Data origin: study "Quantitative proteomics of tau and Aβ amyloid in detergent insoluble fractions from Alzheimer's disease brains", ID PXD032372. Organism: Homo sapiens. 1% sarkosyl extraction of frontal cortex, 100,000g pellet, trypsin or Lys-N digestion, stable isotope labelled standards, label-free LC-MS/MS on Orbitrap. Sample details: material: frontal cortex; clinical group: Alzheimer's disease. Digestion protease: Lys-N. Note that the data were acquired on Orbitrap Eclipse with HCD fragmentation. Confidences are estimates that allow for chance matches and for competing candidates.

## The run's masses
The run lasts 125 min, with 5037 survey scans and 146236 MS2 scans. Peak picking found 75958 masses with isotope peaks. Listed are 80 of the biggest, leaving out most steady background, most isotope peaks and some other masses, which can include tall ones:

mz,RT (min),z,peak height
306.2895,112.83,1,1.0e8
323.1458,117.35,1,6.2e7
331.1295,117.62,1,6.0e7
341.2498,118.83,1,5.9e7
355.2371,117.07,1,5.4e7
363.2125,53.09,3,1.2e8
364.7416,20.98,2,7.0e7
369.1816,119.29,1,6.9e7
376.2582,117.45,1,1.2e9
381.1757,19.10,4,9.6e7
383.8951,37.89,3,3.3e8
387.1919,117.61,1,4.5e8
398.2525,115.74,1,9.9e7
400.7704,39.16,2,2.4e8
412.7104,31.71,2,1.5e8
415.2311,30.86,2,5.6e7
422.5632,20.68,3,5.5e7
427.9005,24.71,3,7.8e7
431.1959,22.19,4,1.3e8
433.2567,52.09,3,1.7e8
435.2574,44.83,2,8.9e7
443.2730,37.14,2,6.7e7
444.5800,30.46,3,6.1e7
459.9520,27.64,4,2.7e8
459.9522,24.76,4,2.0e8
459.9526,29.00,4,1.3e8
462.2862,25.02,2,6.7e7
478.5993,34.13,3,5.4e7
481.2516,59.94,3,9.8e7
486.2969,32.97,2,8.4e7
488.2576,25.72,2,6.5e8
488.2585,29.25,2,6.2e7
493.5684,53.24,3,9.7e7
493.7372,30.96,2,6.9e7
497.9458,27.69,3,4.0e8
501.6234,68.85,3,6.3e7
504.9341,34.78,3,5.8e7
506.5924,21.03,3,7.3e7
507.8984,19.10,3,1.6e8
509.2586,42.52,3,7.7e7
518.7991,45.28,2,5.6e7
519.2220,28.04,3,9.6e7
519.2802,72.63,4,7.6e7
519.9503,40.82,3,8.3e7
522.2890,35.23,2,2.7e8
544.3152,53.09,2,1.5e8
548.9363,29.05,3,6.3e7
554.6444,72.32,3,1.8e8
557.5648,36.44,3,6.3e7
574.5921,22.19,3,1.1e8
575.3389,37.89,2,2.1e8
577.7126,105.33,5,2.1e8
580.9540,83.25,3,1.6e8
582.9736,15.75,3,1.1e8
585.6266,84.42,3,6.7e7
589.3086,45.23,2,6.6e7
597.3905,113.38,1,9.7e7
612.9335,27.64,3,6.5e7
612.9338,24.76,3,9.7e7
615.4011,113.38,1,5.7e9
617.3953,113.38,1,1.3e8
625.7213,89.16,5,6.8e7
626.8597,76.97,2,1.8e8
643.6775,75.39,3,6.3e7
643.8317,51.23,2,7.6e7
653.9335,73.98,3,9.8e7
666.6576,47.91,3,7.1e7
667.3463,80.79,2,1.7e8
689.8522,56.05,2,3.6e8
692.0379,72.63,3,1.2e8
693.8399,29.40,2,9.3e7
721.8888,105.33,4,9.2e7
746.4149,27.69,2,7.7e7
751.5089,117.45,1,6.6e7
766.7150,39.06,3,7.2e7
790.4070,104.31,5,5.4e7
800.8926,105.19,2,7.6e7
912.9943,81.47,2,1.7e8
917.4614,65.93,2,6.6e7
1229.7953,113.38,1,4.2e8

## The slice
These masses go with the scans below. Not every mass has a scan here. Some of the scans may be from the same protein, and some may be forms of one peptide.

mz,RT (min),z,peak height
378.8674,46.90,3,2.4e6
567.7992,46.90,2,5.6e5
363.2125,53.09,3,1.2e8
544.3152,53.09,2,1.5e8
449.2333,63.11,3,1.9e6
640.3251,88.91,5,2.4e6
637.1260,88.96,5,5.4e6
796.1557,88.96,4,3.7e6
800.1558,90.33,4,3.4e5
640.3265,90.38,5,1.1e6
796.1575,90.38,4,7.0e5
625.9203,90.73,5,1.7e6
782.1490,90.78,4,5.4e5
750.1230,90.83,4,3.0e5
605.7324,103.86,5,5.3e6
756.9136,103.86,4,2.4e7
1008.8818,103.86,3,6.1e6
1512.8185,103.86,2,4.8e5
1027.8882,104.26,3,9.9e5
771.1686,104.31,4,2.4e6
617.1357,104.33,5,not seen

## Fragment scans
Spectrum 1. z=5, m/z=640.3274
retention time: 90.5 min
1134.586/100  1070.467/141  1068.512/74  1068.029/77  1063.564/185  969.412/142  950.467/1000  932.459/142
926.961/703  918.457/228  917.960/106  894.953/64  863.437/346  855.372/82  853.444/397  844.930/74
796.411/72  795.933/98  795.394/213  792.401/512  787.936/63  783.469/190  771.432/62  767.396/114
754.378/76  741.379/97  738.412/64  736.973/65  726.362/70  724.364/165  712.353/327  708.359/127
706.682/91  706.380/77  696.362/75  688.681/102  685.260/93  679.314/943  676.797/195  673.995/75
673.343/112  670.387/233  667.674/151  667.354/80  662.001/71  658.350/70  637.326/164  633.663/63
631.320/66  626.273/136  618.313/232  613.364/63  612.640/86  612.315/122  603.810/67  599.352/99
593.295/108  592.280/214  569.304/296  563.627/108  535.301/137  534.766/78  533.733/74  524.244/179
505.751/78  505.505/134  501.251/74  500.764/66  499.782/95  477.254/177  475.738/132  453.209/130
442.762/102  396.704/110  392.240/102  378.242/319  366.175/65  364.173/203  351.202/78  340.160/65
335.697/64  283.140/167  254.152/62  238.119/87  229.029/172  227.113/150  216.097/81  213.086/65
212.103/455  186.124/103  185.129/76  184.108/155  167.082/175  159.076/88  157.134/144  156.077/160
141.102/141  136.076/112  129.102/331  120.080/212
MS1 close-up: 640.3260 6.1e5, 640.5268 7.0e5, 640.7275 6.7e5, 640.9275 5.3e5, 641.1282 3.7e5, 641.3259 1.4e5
Best match: [Carbamidomethyl]-KKVADALTNAVAHVDDM[Oxidation]PNALSALSDLHAH - 50% or KK[Carbamidomethyl]VADALTNAVAHVDDM[Oxidation]PNALSALSDLHAH - 10% or KKVAD[Carbamidomethyl]ALTNAVAHVDDM[Oxidation]PNALSALSDLHAH - 10% or K[Carbamidomethyl]KVADALTNAVAHVDDM[Oxidation]PNALSALSDLHAH - 5% or none of these - 25%
Localization is not certain.
Explained peaks under the best match: y1 = 156.077, y2 = 227.113, y3 = 364.173, y4 = 477.254, y5 = 592.280, y6 = 679.314, y6++ = 340.160, y7 = 792.401, y7++ = 396.704, y8 = 863.437, y9 = 950.467, y9++ = 475.738, y10 = 1063.564, y11 = 1134.586, y13++ = 673.343, b1 = 186.124, b5 = 599.352, b6 = 670.387, b6++ = 335.697, b7 = 783.469, b7++ = 392.240, b8++ = 442.762, b9++ = 499.782, b10++ = 535.301, b14++ = 738.412, b15++ = 795.933, b16++ = 853.444, b16+++ = 569.304, b17++ = 926.961, b17+++ = 618.313, b19+++ = 688.681, b20++ = 1068.029, b20+++ = 712.353, y9-H2O = 932.459, b16-NH3++ = 844.930, b17-H2O++ = 917.960, b17-NH3++ = 918.457, internal-AL-CO = 157.134, internal-SA = 159.076, internal-PN-CO = 184.108, internal-AL = 185.129, internal-PN = 212.103, internal-TN = 216.097, internal-PNA = 283.140, internal-DLH = 366.175, internal-SDLH = 453.209

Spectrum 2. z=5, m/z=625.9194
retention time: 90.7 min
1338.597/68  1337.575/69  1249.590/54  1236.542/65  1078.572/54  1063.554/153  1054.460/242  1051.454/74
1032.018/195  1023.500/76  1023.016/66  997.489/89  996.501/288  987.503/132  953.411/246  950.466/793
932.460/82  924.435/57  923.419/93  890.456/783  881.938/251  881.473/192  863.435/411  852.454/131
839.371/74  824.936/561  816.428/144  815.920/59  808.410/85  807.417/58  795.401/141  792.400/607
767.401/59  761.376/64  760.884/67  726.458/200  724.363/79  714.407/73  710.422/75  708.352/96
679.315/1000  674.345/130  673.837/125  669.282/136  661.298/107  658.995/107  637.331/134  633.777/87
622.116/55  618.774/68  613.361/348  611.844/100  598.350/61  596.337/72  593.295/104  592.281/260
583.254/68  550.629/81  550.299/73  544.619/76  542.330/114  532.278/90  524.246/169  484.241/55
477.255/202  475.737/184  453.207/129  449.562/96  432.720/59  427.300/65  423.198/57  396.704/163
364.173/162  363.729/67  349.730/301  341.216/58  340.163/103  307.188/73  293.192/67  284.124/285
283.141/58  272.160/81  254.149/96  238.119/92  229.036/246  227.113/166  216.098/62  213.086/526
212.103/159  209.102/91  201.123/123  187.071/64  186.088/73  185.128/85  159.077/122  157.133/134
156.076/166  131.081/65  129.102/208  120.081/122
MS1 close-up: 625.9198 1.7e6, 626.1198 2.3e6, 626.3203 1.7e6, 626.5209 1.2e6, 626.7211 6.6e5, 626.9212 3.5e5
Best match: KKVADALTNAVAHVDDMPN[Deamidated]ALSALSDLHAH - 95%
Explained peaks: y1 = 156.076, y2 = 227.113, y3 = 364.173, y4 = 477.255, y5 = 592.281, y6 = 679.315, y6++ = 340.163, y7 = 792.400, y7++ = 396.704, y8 = 863.435, y9 = 950.466, y9++ = 475.737, y10 = 1063.554, y10++ = 532.278, y13++ = 673.837, y13+++ = 449.562, b2++ = 129.102, b4 = 427.300, b5 = 542.330, b6 = 613.361, b6++ = 307.188, b7 = 726.458, b7++ = 363.729, b16++ = 824.936, b16+++ = 550.299, b17++ = 890.456, b19++ = 996.501, b20++ = 1032.018, b24+++ = 816.428, y2-H2O = 209.102, y6-H2O = 661.298, y9-H2O = 932.460, b6-NH3 = 596.337, b16-H2O++ = 815.920, b17-NH3++ = 881.938, b19-H2O++ = 987.503, b20-H2O++ = 1023.016, b20-NH3++ = 1023.500, internal-SA-CO = 131.081, internal-AL-CO = 157.133, internal-SA = 159.077, internal-AL = 185.128, internal-NA = 186.088, internal-AD = 187.071, internal-LS = 201.123, internal-PN[Deamidated] = 213.086, internal-TN = 216.098, internal-ALS-H2O = 254.149, internal-ALS = 272.160, internal-PN[Deamidated]A = 284.124, internal-AHVD = 423.198, internal-SDLH = 453.207, internal-PN[Deamidated]ALS = 484.241, b16+++ isotope = 550.629, y13++ isotope = 674.345

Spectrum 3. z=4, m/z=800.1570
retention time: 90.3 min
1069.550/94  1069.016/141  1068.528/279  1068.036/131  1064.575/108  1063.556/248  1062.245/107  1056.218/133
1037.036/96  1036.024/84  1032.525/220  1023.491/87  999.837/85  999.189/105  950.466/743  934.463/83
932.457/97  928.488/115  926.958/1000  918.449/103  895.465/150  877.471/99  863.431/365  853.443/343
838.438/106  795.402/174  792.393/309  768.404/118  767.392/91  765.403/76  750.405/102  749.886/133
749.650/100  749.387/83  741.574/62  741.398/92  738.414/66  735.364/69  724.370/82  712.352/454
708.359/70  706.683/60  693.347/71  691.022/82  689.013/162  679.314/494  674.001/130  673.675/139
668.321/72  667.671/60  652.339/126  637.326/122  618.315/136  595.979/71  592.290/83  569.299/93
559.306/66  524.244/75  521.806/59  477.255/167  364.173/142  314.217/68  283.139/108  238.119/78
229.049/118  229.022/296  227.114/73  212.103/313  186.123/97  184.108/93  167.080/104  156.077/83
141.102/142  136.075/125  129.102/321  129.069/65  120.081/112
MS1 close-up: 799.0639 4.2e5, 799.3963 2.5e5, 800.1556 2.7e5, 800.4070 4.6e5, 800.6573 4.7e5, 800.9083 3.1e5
Best match: KK[Carbamidomethyl]VADALTNAVAHVDDM[Oxidation]PNALSALSDLHAH - 25% or [Carbamidomethyl]-KKVADALTNAVAHVDDM[Oxidation]PNALSALSDLHAH - 25% or K[Carbamidomethyl]KVADALTNAVAHVDDM[Oxidation]PNALSALSDLHAH - 15% or KKVADALTNAVAH[Carbamidomethyl]VDDM[Oxidation]PNALSALSDLHAH - 10% or none of these - 25%
Localization is not certain.
Explained peaks under the best match: y1 = 156.077, y2 = 227.114, y3 = 364.173, y4 = 477.255, y5 = 592.290, y6 = 679.314, y7 = 792.393, y8 = 863.431, y9 = 950.466, y10 = 1063.556, b2 = 314.217, b14++ = 738.414, b16++ = 853.443, b16+++ = 569.299, b17++ = 926.958, b17+++ = 618.315, b19++ = 1032.525, b20++ = 1068.036, b20+++ = 712.352, y9-H2O = 932.457, b17-NH3++ = 918.449, b19-H2O++ = 1023.491, internal-PN-CO = 184.108, internal-PN = 212.103, internal-PNA = 283.139

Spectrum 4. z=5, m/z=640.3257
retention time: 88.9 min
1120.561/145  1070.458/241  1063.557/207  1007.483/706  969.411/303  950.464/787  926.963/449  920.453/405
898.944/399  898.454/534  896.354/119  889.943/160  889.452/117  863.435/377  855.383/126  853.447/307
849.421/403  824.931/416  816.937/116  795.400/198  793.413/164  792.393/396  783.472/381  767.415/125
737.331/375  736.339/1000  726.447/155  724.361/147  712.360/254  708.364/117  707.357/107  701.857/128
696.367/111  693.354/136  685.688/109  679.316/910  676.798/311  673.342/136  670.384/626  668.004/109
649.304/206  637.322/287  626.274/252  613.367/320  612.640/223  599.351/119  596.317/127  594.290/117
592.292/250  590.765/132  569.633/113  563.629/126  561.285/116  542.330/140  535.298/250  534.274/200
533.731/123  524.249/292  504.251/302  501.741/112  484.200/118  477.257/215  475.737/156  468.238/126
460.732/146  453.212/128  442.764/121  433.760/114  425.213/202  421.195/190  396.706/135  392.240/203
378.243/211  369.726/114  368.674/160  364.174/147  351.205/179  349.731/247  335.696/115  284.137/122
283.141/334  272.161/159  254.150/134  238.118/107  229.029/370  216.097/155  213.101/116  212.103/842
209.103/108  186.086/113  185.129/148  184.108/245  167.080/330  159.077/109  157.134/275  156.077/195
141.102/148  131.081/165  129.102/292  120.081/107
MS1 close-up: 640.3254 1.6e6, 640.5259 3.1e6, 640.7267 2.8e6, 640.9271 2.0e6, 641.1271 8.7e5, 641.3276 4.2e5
Best match: [Carbamidomethyl]-KKVADALTNAVAHVDDM[Oxidation]PNALSALSDLHAH - 25% or KK[Carbamidomethyl]VADALTNAVAHVDDM[Oxidation]PNALSALSDLHAH - 20% or KKVAD[Carbamidomethyl]ALTNAVAHVDDM[Oxidation]PNALSALSDLHAH - 15% or none of these - 40%
Localization is not certain.
Explained peaks under the best match: y1 = 156.077, y3 = 364.174, y4 = 477.257, y5 = 592.292, y6 = 679.316, y7 = 792.393, y7++ = 396.706, y8 = 863.435, y9 = 950.464, y9++ = 475.737, y10 = 1063.557, y13++ = 673.342, b5 = 599.351, b6 = 670.384, b6++ = 335.696, b7 = 783.472, b7++ = 392.240, b8++ = 442.764, b10++ = 535.298, b16++ = 853.447, b17++ = 926.963, b20+++ = 712.360, y2-H2O = 209.103, b8-H2O++ = 433.760, internal-ALS-H2O = 254.150, internal-ALS = 272.161, internal-PNA = 283.141, internal-SDLH = 453.212

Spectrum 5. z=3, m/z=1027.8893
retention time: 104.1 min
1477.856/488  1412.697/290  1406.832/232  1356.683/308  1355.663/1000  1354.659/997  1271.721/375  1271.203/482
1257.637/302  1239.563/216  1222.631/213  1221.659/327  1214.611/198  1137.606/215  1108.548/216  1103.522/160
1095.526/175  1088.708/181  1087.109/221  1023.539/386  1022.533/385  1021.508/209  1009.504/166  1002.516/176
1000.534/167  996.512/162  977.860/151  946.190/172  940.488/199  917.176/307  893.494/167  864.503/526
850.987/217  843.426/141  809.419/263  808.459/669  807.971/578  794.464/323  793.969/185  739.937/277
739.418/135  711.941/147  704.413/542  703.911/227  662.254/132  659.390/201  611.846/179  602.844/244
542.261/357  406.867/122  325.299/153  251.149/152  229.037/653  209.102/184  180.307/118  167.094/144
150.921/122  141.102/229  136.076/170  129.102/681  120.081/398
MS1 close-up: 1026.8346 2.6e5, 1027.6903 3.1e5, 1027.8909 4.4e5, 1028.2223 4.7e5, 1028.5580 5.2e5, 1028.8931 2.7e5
Best match: KLLSH[Carbamidomethyl]C[Carbamidomethyl]LLVTLAAHLPAEFTPAVHASLD - 30% or none of these - 70%
Explained peaks: y5 = 542.261, y8 = 809.419, y13 = 1354.659, b10++ = 611.846, b12 = 1406.832, b12++ = 703.911, b13 = 1477.856, b13++ = 739.418, b14++ = 807.971, b15++ = 864.503, b10-H2O++ = 602.844, b11-H2O++ = 659.390, imm F = 120.081, y13 isotope = 1355.663

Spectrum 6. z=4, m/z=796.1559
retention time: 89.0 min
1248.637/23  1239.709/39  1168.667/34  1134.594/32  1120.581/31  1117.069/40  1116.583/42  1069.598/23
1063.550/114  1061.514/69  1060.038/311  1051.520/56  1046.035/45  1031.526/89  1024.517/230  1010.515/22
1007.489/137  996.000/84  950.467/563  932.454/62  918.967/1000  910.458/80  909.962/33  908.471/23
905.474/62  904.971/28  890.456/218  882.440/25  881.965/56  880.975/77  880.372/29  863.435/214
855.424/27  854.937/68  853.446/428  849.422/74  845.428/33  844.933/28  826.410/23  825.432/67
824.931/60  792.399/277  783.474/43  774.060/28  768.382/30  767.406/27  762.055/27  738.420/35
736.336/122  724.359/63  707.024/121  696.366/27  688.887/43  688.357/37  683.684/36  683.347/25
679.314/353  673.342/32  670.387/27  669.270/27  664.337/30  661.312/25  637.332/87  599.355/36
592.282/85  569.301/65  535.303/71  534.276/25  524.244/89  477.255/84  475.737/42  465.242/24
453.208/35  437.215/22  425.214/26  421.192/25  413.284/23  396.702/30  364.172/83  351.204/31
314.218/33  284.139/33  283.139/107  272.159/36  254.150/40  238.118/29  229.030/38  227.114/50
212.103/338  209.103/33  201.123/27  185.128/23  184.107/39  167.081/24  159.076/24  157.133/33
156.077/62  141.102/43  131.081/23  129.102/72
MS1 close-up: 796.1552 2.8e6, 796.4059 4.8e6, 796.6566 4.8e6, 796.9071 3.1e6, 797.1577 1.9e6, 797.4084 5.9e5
Relative to scan 2, the neutral mass is about 56.03 Da heavier. Shared peaks include that scan's y5, y6, y7, y7++, y8, y9, y9++ and y10. Shifted by that mass, divided by the ion's charge: scan 2's b19++ to 1024.517, b20++ to 1060.038.
Best match: KK[Carbamidomethyl]VADALTNAVAHVDDMPNALSALSDLHAH - 65% or K[Carbamidomethyl]KVADALTNAVAHVDDMPNALSALSDLHAH - 5% or none of these - 30%
Localization is not certain.
Explained peaks under the best match: y1 = 156.077, y2 = 227.114, y3 = 364.172, y4 = 477.255, y5 = 592.282, y6 = 679.314, y7 = 792.399, y7++ = 396.702, y8 = 863.435, y9 = 950.467, y9++ = 475.737, y10 = 1063.550, y11 = 1134.594, y12 = 1248.637, y13++ = 673.342, y19++ = 1007.489, b2 = 314.218, b3 = 413.284, b5 = 599.355, b6 = 670.387, b7 = 783.474, b10 = 1069.598, b10++ = 535.303, b11 = 1168.667, b12 = 1239.709, b13++ = 688.887, b14++ = 738.420, b16++ = 853.446, b16+++ = 569.301, b17++ = 918.967, b19++ = 1024.517, b19+++ = 683.347, b20++ = 1060.038, b20+++ = 707.024, b21++ = 1116.583, y2-H2O = 209.103, y6-H2O = 661.312, y8-H2O = 845.428, y9-H2O = 932.454, y13-H2O++ = 664.337, b16-NH3++ = 844.933, b17-H2O++ = 909.962, b17-NH3++ = 910.458, b20-NH3++ = 1051.520, internal-SA-CO = 131.081, internal-AL-CO = 157.133, internal-SA = 159.076, internal-PN-CO = 184.107, internal-AL = 185.128, internal-LS = 201.123, internal-PN = 212.103, internal-ALS-H2O = 254.150, internal-ALS = 272.159, internal-PNA = 283.139, internal-DLHA = 437.215, internal-SDLH = 453.208, b19+++ isotope = 683.684

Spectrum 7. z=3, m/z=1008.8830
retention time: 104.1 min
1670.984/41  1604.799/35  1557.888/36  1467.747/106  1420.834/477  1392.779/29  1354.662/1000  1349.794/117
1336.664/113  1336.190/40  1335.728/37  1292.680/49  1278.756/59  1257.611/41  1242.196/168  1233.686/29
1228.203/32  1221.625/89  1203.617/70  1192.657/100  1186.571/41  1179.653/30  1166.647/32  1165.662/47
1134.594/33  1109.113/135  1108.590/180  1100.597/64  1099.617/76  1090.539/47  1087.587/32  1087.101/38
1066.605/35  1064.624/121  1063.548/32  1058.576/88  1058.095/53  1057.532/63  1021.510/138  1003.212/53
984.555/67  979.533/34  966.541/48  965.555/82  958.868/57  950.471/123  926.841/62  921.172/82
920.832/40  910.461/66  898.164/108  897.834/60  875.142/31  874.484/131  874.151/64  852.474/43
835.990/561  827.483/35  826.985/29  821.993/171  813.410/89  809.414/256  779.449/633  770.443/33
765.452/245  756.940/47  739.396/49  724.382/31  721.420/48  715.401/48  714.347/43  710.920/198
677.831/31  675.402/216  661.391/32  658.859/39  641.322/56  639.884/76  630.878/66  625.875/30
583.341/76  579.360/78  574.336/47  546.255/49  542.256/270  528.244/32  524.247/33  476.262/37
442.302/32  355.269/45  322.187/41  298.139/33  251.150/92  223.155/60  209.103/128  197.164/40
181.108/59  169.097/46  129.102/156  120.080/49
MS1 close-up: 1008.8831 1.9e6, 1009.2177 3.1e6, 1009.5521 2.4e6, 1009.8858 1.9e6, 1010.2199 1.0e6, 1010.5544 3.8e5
Best match: KLLSHC[Carbamidomethyl]LLVTLAAHLPAEFTPAVHASLD - 99%
Explained peaks: y5 = 542.256, y6 = 641.322, y8 = 809.414, y9 = 910.461, y10 = 1057.532, y11 = 1186.571, y12 = 1257.611, y13 = 1354.662, y13++ = 677.831, y14 = 1467.747, y15 = 1604.799, b3 = 355.269, b4 = 442.302, b5 = 579.360, b6 = 739.396, b7 = 852.474, b8 = 965.555, b9 = 1064.624, b10++ = 583.341, b11 = 1278.756, b11++ = 639.884, b12 = 1349.794, b12++ = 675.402, b13 = 1420.834, b13++ = 710.920, b14 = 1557.888, b14++ = 779.449, b15 = 1670.984, b15++ = 835.990, b18++ = 984.555, b19++ = 1058.095, b22++ = 1192.657, b23++ = 1242.196, y5-H2O = 524.247, y13-H2O = 1336.664, b10-H2O++ = 574.336, b11-H2O++ = 630.878, b14-H2O++ = 770.443, b15-H2O++ = 826.985, b15-NH3++ = 827.483, b20-H2O++ = 1099.617, b23-NH3++ = 1233.686, p-NH3+++ = 1003.212, internal-PA = 169.097, internal-AH-CO = 181.108, internal-AH = 209.103, internal-HL-CO = 223.155, internal-HL = 251.150, internal-PAE = 298.139, internal-AHL = 322.187, internal-PAVHA = 476.262, internal-PAEFT = 546.255, imm F = 120.080

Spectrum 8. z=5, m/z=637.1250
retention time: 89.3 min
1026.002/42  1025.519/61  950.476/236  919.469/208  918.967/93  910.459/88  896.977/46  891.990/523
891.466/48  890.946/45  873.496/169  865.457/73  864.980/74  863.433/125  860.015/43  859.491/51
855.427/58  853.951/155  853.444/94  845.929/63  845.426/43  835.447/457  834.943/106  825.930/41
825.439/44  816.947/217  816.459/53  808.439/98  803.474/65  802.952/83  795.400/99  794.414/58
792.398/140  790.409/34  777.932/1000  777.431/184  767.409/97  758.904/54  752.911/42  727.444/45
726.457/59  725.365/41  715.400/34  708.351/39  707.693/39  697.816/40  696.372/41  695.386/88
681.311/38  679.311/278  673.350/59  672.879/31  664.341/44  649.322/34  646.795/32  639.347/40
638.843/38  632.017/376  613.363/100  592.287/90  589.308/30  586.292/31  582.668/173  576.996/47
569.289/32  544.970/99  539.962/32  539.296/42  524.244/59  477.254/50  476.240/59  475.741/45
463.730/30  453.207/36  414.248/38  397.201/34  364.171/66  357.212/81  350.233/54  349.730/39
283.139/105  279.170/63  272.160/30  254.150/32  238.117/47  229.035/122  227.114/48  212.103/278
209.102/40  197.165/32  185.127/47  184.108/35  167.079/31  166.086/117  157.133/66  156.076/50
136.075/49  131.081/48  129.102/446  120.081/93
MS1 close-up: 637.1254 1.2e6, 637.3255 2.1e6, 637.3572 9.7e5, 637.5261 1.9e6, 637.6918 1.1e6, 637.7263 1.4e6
Best match: unknown

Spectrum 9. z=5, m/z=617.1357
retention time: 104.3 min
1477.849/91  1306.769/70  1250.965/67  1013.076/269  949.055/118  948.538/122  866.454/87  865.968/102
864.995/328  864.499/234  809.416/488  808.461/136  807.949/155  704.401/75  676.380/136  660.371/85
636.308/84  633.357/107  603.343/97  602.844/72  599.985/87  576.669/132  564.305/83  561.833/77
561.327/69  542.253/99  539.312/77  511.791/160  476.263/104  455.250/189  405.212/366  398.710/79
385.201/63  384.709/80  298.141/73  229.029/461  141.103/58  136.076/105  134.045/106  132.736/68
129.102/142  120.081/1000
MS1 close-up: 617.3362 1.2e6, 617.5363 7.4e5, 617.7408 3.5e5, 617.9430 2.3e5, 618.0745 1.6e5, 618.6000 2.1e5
Best match: KLLSH[Carbamidomethyl]C[Carbamidomethyl]LLVTLAAHLPAEFTPAVHASLD - 35% or none of these - 65%
Explained peaks: y1 = 134.045, y5 = 542.253, y8 = 809.416, y8++ = 405.212, b6++ = 398.710, b7++ = 455.250, b8++ = 511.791, b9++ = 561.327, b13 = 1477.849, b14++ = 807.949, b15++ = 864.499, b15+++ = 576.669, b17++ = 948.538, b18++ = 1013.076, b10-H2O++ = 602.844, b10-NH3++ = 603.343, imm F = 120.081, b9++ isotope = 561.833, b15++ isotope = 864.995

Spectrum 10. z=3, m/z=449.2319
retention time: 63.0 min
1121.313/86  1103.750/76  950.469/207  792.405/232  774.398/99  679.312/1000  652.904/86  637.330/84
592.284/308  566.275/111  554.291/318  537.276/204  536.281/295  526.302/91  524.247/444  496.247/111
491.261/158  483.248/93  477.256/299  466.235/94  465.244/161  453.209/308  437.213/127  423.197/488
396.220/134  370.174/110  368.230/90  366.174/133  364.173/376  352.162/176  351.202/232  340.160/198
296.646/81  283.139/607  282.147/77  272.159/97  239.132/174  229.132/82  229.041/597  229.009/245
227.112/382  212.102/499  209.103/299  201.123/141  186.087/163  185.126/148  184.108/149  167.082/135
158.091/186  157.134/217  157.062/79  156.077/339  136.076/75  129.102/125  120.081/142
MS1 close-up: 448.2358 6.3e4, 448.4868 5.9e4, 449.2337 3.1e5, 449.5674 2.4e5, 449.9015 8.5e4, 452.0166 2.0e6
Compared with scan 2, the neutral mass is about 1779.89 Da lighter. Shared peaks include scan 2's y2, y3, y4, y5, y6, y6++, y7 and y9.
Best match: PNALSALSDLHAH - 99%
Explained peaks: y1 = 156.077, y2 = 227.112, y3 = 364.173, y4 = 477.256, y4++ = 239.132, y5 = 592.284, y5++ = 296.646, y6 = 679.312, y6++ = 340.160, y7 = 792.405, y9 = 950.469, b2 = 212.102, b3 = 283.139, b4 = 396.220, b5 = 483.248, b6 = 554.291, y2-H2O = 209.103, y7-H2O = 774.398, b5-H2O = 465.244, b5-NH3 = 466.235, b6-H2O = 536.281, b6-NH3 = 537.276, a2 = 184.108, a4 = 368.230, internal-AL-CO = 157.134, internal-NA-CO = 158.091, internal-AL = 185.126, internal-NA = 186.087, internal-LS = 201.123, internal-ALS = 272.159, internal-DLH = 366.174, internal-DLHA = 437.213, internal-SDLH = 453.209

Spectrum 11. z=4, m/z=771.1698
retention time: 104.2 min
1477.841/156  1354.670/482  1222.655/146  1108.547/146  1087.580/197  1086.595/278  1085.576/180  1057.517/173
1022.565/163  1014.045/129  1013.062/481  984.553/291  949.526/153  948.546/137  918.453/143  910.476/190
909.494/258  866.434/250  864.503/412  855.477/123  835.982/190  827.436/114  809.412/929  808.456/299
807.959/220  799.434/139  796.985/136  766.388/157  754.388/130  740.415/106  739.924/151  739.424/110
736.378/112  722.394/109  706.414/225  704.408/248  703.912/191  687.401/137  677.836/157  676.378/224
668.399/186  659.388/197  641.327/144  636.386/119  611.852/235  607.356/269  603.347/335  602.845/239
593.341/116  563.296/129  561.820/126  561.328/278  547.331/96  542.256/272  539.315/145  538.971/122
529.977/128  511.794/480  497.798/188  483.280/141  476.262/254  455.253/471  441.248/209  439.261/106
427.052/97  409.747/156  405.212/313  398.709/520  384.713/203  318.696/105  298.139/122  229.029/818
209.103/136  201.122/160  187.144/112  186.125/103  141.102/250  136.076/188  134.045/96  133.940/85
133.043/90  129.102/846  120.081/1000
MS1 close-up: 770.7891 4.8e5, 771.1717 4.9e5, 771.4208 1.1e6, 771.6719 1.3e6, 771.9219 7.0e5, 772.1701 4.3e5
Relative to scan 7, this peptide measures about 57.02 Da heavier. Shared peaks include that scan's y5, y6, y8, y9, y10, y13 and y13++. Shifted by that mass, divided by the ion's charge: scan 7's b5 to 636.386, b7 to 909.494, b8 to 1022.565, b10++ to 611.852, b11++ to 668.399.
Best match: KLLSH[Carbamidomethyl]C[Carbamidomethyl]LLVTLAAHLPAEFTPAVHASLD - 60% or [Carbamidomethyl]-KLLSHC[Carbamidomethyl]LLVTLAAHLPAEFTPAVHASLD - 15% or K[Carbamidomethyl]LLSHC[Carbamidomethyl]LLVTLAAHLPAEFTPAVHASLD - 5% or none of these - 20%
Localization is not certain.
Explained peaks under the best match: y1 = 134.045, y5 = 542.256, y6 = 641.327, y8 = 809.412, y8++ = 405.212, y9 = 910.476, y10 = 1057.517, y13 = 1354.670, y13++ = 677.836, b5 = 636.386, b5++ = 318.696, b6++ = 398.709, b7 = 909.494, b7++ = 455.253, b8 = 1022.565, b8++ = 511.794, b9++ = 561.328, b10++ = 611.852, b11++ = 668.399, b12++ = 703.912, b13 = 1477.841, b13++ = 739.424, b14++ = 807.959, b14+++ = 538.971, b15++ = 864.503, b17++ = 948.546, b18++ = 1013.062, b19++ = 1086.595, b10-H2O++ = 602.845, b10-NH3++ = 603.347, b11-H2O++ = 659.388, b14-NH3++ = 799.434, internal-LS = 201.122, internal-AH = 209.103, internal-PAE = 298.139, internal-PAVHA = 476.262, internal-PAVHAS = 563.296, imm F = 120.081, imm C(cam) = 133.043, b12++ isotope = 704.408, b13++ isotope = 739.924, b14++ isotope = 808.456

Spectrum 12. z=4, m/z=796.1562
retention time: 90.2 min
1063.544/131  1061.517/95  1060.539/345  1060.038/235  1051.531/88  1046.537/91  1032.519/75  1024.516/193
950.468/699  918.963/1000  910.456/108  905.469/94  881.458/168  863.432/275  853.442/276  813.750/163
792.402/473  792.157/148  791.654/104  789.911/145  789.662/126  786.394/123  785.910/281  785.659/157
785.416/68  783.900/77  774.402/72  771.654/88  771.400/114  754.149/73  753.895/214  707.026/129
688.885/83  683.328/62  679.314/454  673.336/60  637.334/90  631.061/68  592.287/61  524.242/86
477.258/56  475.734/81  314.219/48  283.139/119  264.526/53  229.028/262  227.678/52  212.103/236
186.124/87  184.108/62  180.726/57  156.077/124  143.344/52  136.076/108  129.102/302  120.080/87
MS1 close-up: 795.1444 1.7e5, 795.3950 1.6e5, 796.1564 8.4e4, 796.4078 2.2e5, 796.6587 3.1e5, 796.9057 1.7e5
Best match: [Carbamidomethyl]-KKVADALTNAVAHVDDMPNALSALSDLHAH - 15% or KK[Carbamidomethyl]VADALTNAVAHVDDMPNALSALSDLHAH - 10% or K[Carbamidomethyl]KVADALTNAVAHVDDMPNALSALSDLHAH - 10% or none of these - 65%
Localization is not certain.
Explained peaks under the best match: y1 = 156.077, y4 = 477.258, y5 = 592.287, y6 = 679.314, y7 = 792.402, y8 = 863.432, y9 = 950.468, y9++ = 475.734, y10 = 1063.544, y13++ = 673.336, b1 = 186.124, b2 = 314.219, b13++ = 688.885, b16++ = 853.442, b17++ = 918.963, b19++ = 1024.516, b20++ = 1060.038, b20+++ = 707.026, y7-H2O = 774.402, b17-NH3++ = 910.456, b20-NH3++ = 1051.531, p-H2O++++ = 791.654, internal-PN-CO = 184.108, internal-PN = 212.103, internal-PNA = 283.139, b20++ isotope = 1060.539

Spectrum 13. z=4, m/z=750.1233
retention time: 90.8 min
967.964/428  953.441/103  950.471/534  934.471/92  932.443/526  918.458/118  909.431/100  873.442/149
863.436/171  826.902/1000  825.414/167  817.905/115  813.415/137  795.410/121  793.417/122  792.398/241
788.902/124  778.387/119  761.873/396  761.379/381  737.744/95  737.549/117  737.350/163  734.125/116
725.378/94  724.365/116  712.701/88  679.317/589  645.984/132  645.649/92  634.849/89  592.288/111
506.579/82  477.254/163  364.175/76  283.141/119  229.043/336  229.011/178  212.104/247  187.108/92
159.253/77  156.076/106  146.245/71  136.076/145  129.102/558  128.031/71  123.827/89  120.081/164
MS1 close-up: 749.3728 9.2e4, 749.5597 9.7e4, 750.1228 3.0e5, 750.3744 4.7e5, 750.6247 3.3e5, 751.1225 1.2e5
Relative to scan 2, this peptide measures about 128.10 Da lighter. Shared peaks include scan 2's y1, y3, y4, y5, y6, y7, y8 and y9. Shifted by that mass, divided by the ion's charge: scan 2's b19++ to 932.443 (b18++ here), b20++ to 967.964 (b19++ here).
Best match: KVADALTN[Deamidated]AVAHVDDMPNALSALSDLHAH - 70% or none of these - 30%
Explained peaks: y1 = 156.076, y3 = 364.175, y4 = 477.254, y5 = 592.288, y6 = 679.317, y7 = 792.398, y8 = 863.436, y9 = 950.471, b15++ = 761.379, b16++ = 826.902, b18++ = 932.443, b19++ = 967.964, b19+++ = 645.649, b16-H2O++ = 817.905, internal-PN = 212.104, internal-PNA = 283.141, b19+++ isotope = 645.984

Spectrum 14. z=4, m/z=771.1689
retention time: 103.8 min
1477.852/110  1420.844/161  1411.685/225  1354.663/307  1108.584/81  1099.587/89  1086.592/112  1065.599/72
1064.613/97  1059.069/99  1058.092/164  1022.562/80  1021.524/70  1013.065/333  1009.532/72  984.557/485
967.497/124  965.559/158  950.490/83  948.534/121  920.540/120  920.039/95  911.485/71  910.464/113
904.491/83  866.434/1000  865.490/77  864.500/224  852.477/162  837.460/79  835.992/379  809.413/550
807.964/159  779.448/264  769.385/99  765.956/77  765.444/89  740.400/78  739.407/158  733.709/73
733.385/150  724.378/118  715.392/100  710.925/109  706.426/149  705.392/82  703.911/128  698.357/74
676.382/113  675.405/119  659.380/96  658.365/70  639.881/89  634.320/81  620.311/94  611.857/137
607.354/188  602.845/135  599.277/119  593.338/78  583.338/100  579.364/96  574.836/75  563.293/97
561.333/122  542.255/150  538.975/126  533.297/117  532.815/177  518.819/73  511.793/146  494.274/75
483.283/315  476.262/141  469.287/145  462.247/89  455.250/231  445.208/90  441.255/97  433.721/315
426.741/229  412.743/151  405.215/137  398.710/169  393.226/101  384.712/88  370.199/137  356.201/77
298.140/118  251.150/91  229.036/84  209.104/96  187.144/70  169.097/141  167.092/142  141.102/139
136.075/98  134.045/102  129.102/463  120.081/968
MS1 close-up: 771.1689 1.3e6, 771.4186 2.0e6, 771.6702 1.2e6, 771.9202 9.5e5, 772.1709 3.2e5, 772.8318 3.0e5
Best match: unassigned

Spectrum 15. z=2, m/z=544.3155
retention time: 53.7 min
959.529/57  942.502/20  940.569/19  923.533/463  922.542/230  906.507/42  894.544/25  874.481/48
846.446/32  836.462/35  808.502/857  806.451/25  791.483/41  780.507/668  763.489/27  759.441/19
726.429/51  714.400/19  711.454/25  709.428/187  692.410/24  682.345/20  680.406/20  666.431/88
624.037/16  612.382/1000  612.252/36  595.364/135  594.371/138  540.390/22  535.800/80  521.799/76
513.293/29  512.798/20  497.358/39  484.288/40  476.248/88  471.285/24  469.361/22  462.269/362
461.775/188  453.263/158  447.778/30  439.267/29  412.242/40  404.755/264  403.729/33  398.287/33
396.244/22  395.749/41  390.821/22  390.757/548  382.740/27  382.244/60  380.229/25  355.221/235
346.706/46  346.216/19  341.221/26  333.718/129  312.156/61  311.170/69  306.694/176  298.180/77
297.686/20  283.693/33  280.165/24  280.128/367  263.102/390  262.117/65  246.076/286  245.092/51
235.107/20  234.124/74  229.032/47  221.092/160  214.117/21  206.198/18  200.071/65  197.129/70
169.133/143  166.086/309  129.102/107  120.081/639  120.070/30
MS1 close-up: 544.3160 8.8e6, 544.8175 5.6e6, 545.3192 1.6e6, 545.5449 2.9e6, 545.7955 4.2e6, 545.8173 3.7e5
Best match: KLRVDPVNF - 99%
Explained peaks: y1 = 166.086, y2 = 280.128, y4 = 476.248, y7 = 846.446, y8 = 959.529, b3 = 398.287, b4 = 497.358, b5 = 612.382, b5++ = 306.694, b6 = 709.428, b6++ = 355.221, b7 = 808.502, b7++ = 404.755, b8 = 922.542, b8++ = 461.775, y2-H2O = 262.117, y2-NH3 = 263.102, y8-NH3 = 942.502, b5-H2O = 594.371, b5-H2O++ = 297.686, b5-NH3++ = 298.180, b6-NH3 = 692.410, b6-H2O++ = 346.216, b6-NH3++ = 346.706, b7-NH3 = 791.483, b7-H2O++ = 395.749, b7-NH3++ = 396.244, b8-NH3++ = 453.263, a4 = 469.361, a7 = 780.507, a8 = 894.544, p-NH3++ = 535.800, internal-PV-CO = 169.133, internal-PV = 197.129, internal-VN = 214.117, internal-PVN = 311.170, internal-VDP = 312.156, internal-LRVD = 484.288, imm F = 120.081

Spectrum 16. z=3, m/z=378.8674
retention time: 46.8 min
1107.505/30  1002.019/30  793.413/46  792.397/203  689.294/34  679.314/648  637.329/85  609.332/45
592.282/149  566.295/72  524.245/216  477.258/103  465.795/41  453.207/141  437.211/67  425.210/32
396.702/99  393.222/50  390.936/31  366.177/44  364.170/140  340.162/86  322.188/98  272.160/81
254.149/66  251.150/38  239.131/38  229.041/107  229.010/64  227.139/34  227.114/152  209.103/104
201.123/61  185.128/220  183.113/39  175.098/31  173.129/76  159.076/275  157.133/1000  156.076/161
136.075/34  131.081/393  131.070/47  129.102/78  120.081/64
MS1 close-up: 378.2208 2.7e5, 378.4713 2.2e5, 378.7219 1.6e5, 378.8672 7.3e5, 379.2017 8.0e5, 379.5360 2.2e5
Against scan 10, the neutral mass is about 211.09 Da lighter. Recurring here: scan 10's y2, y3, y4, y4++, y5, y6, y6++ and y7. Shifted by that mass: scan 10's b4 to 185.128 (b2 here), b5 to 272.160 (b3 here).
Best match: ALSALSDLHAH - 99%
Explained peaks: y1 = 156.076, y2 = 227.114, y3 = 364.170, y4 = 477.258, y4++ = 239.131, y5 = 592.282, y6 = 679.314, y6++ = 340.162, y7 = 792.397, y7++ = 396.702, b2 = 185.128, b3 = 272.160, y2-H2O = 209.103, b3-H2O = 254.149, a2 = 157.133, internal-SA-CO = 131.081, internal-SA = 159.076, internal-LS-CO = 173.129, internal-LS-H2O = 183.113, internal-LS = 201.123, internal-LH = 251.150, internal-LHA = 322.188, internal-DLH = 366.177, internal-DLHA = 437.211, internal-SDLH = 453.207

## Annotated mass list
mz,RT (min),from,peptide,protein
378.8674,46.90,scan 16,ALSALSDLHAH,HBA1 (or a close relative)
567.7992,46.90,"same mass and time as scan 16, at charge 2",ALSALSDLHAH,HBA1 (or a close relative)
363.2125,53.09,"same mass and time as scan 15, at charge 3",KLRVDPVNF,HBA1 (or a close relative)
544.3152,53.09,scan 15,KLRVDPVNF,HBA1 (or a close relative)
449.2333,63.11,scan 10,PNALSALSDLHAH,HBA1 (or a close relative)
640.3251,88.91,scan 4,[Carbamidomethyl]-KKVADALTNAVAHVDDM[Oxidation]PNALSALSDLHAH (only a guess),"HBA1 (or a close relative), if the peptide is right"
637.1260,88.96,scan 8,not assigned,-
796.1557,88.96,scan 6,KK[Carbamidomethyl]VADALTNAVAHVDDMPNALSALSDLHAH (uncertain),"HBA1 (or a close relative), if the peptide is right"
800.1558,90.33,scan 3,KK[Carbamidomethyl]VADALTNAVAHVDDM[Oxidation]PNALSALSDLHAH (only a guess),"HBA1 (or a close relative), if the peptide is right"
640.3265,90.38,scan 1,[Carbamidomethyl]-KKVADALTNAVAHVDDM[Oxidation]PNALSALSDLHAH (only a guess),"HBA1 (or a close relative), if the peptide is right"
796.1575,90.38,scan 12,[Carbamidomethyl]-KKVADALTNAVAHVDDMPNALSALSDLHAH (only a guess),"HBA1 (or a close relative), if the peptide is right"
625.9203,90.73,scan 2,KKVADALTNAVAHVDDMPN[Deamidated]ALSALSDLHAH,HBA1 (or a close relative)
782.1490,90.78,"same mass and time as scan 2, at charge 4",KKVADALTNAVAHVDDMPN[Deamidated]ALSALSDLHAH,HBA1 (or a close relative)
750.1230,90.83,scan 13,KVADALTN[Deamidated]AVAHVDDMPNALSALSDLHAH (uncertain),"HBA1 (or a close relative), if the peptide is right"
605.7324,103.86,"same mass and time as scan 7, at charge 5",KLLSHC[Carbamidomethyl]LLVTLAAHLPAEFTPAVHASLD,HBA1 (or a close relative)
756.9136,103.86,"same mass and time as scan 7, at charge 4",KLLSHC[Carbamidomethyl]LLVTLAAHLPAEFTPAVHASLD,HBA1 (or a close relative)
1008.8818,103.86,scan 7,KLLSHC[Carbamidomethyl]LLVTLAAHLPAEFTPAVHASLD,HBA1 (or a close relative)
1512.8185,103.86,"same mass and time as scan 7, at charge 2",KLLSHC[Carbamidomethyl]LLVTLAAHLPAEFTPAVHASLD,HBA1 (or a close relative)
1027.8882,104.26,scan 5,KLLSH[Carbamidomethyl]C[Carbamidomethyl]LLVTLAAHLPAEFTPAVHASLD (only a guess),"HBA1 (or a close relative), if the peptide is right"
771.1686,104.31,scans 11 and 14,KLLSH[Carbamidomethyl]C[Carbamidomethyl]LLVTLAAHLPAEFTPAVHASLD (site uncertain),HBA1 (or a close relative)
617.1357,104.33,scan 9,KLLSH[Carbamidomethyl]C[Carbamidomethyl]LLVTLAAHLPAEFTPAVHASLD (only a guess),"HBA1 (or a close relative), if the peptide is right"

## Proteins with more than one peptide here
- Scans 2, 7, 10, 11, 15 and 16: 5 peptides of Hemoglobin subunit alpha (HBA1, P69905). These scans cover residues 61-127 of its 142 residues. Scans 1, 3, 4, 5, 6, 9, 12 and 13 may belong here too.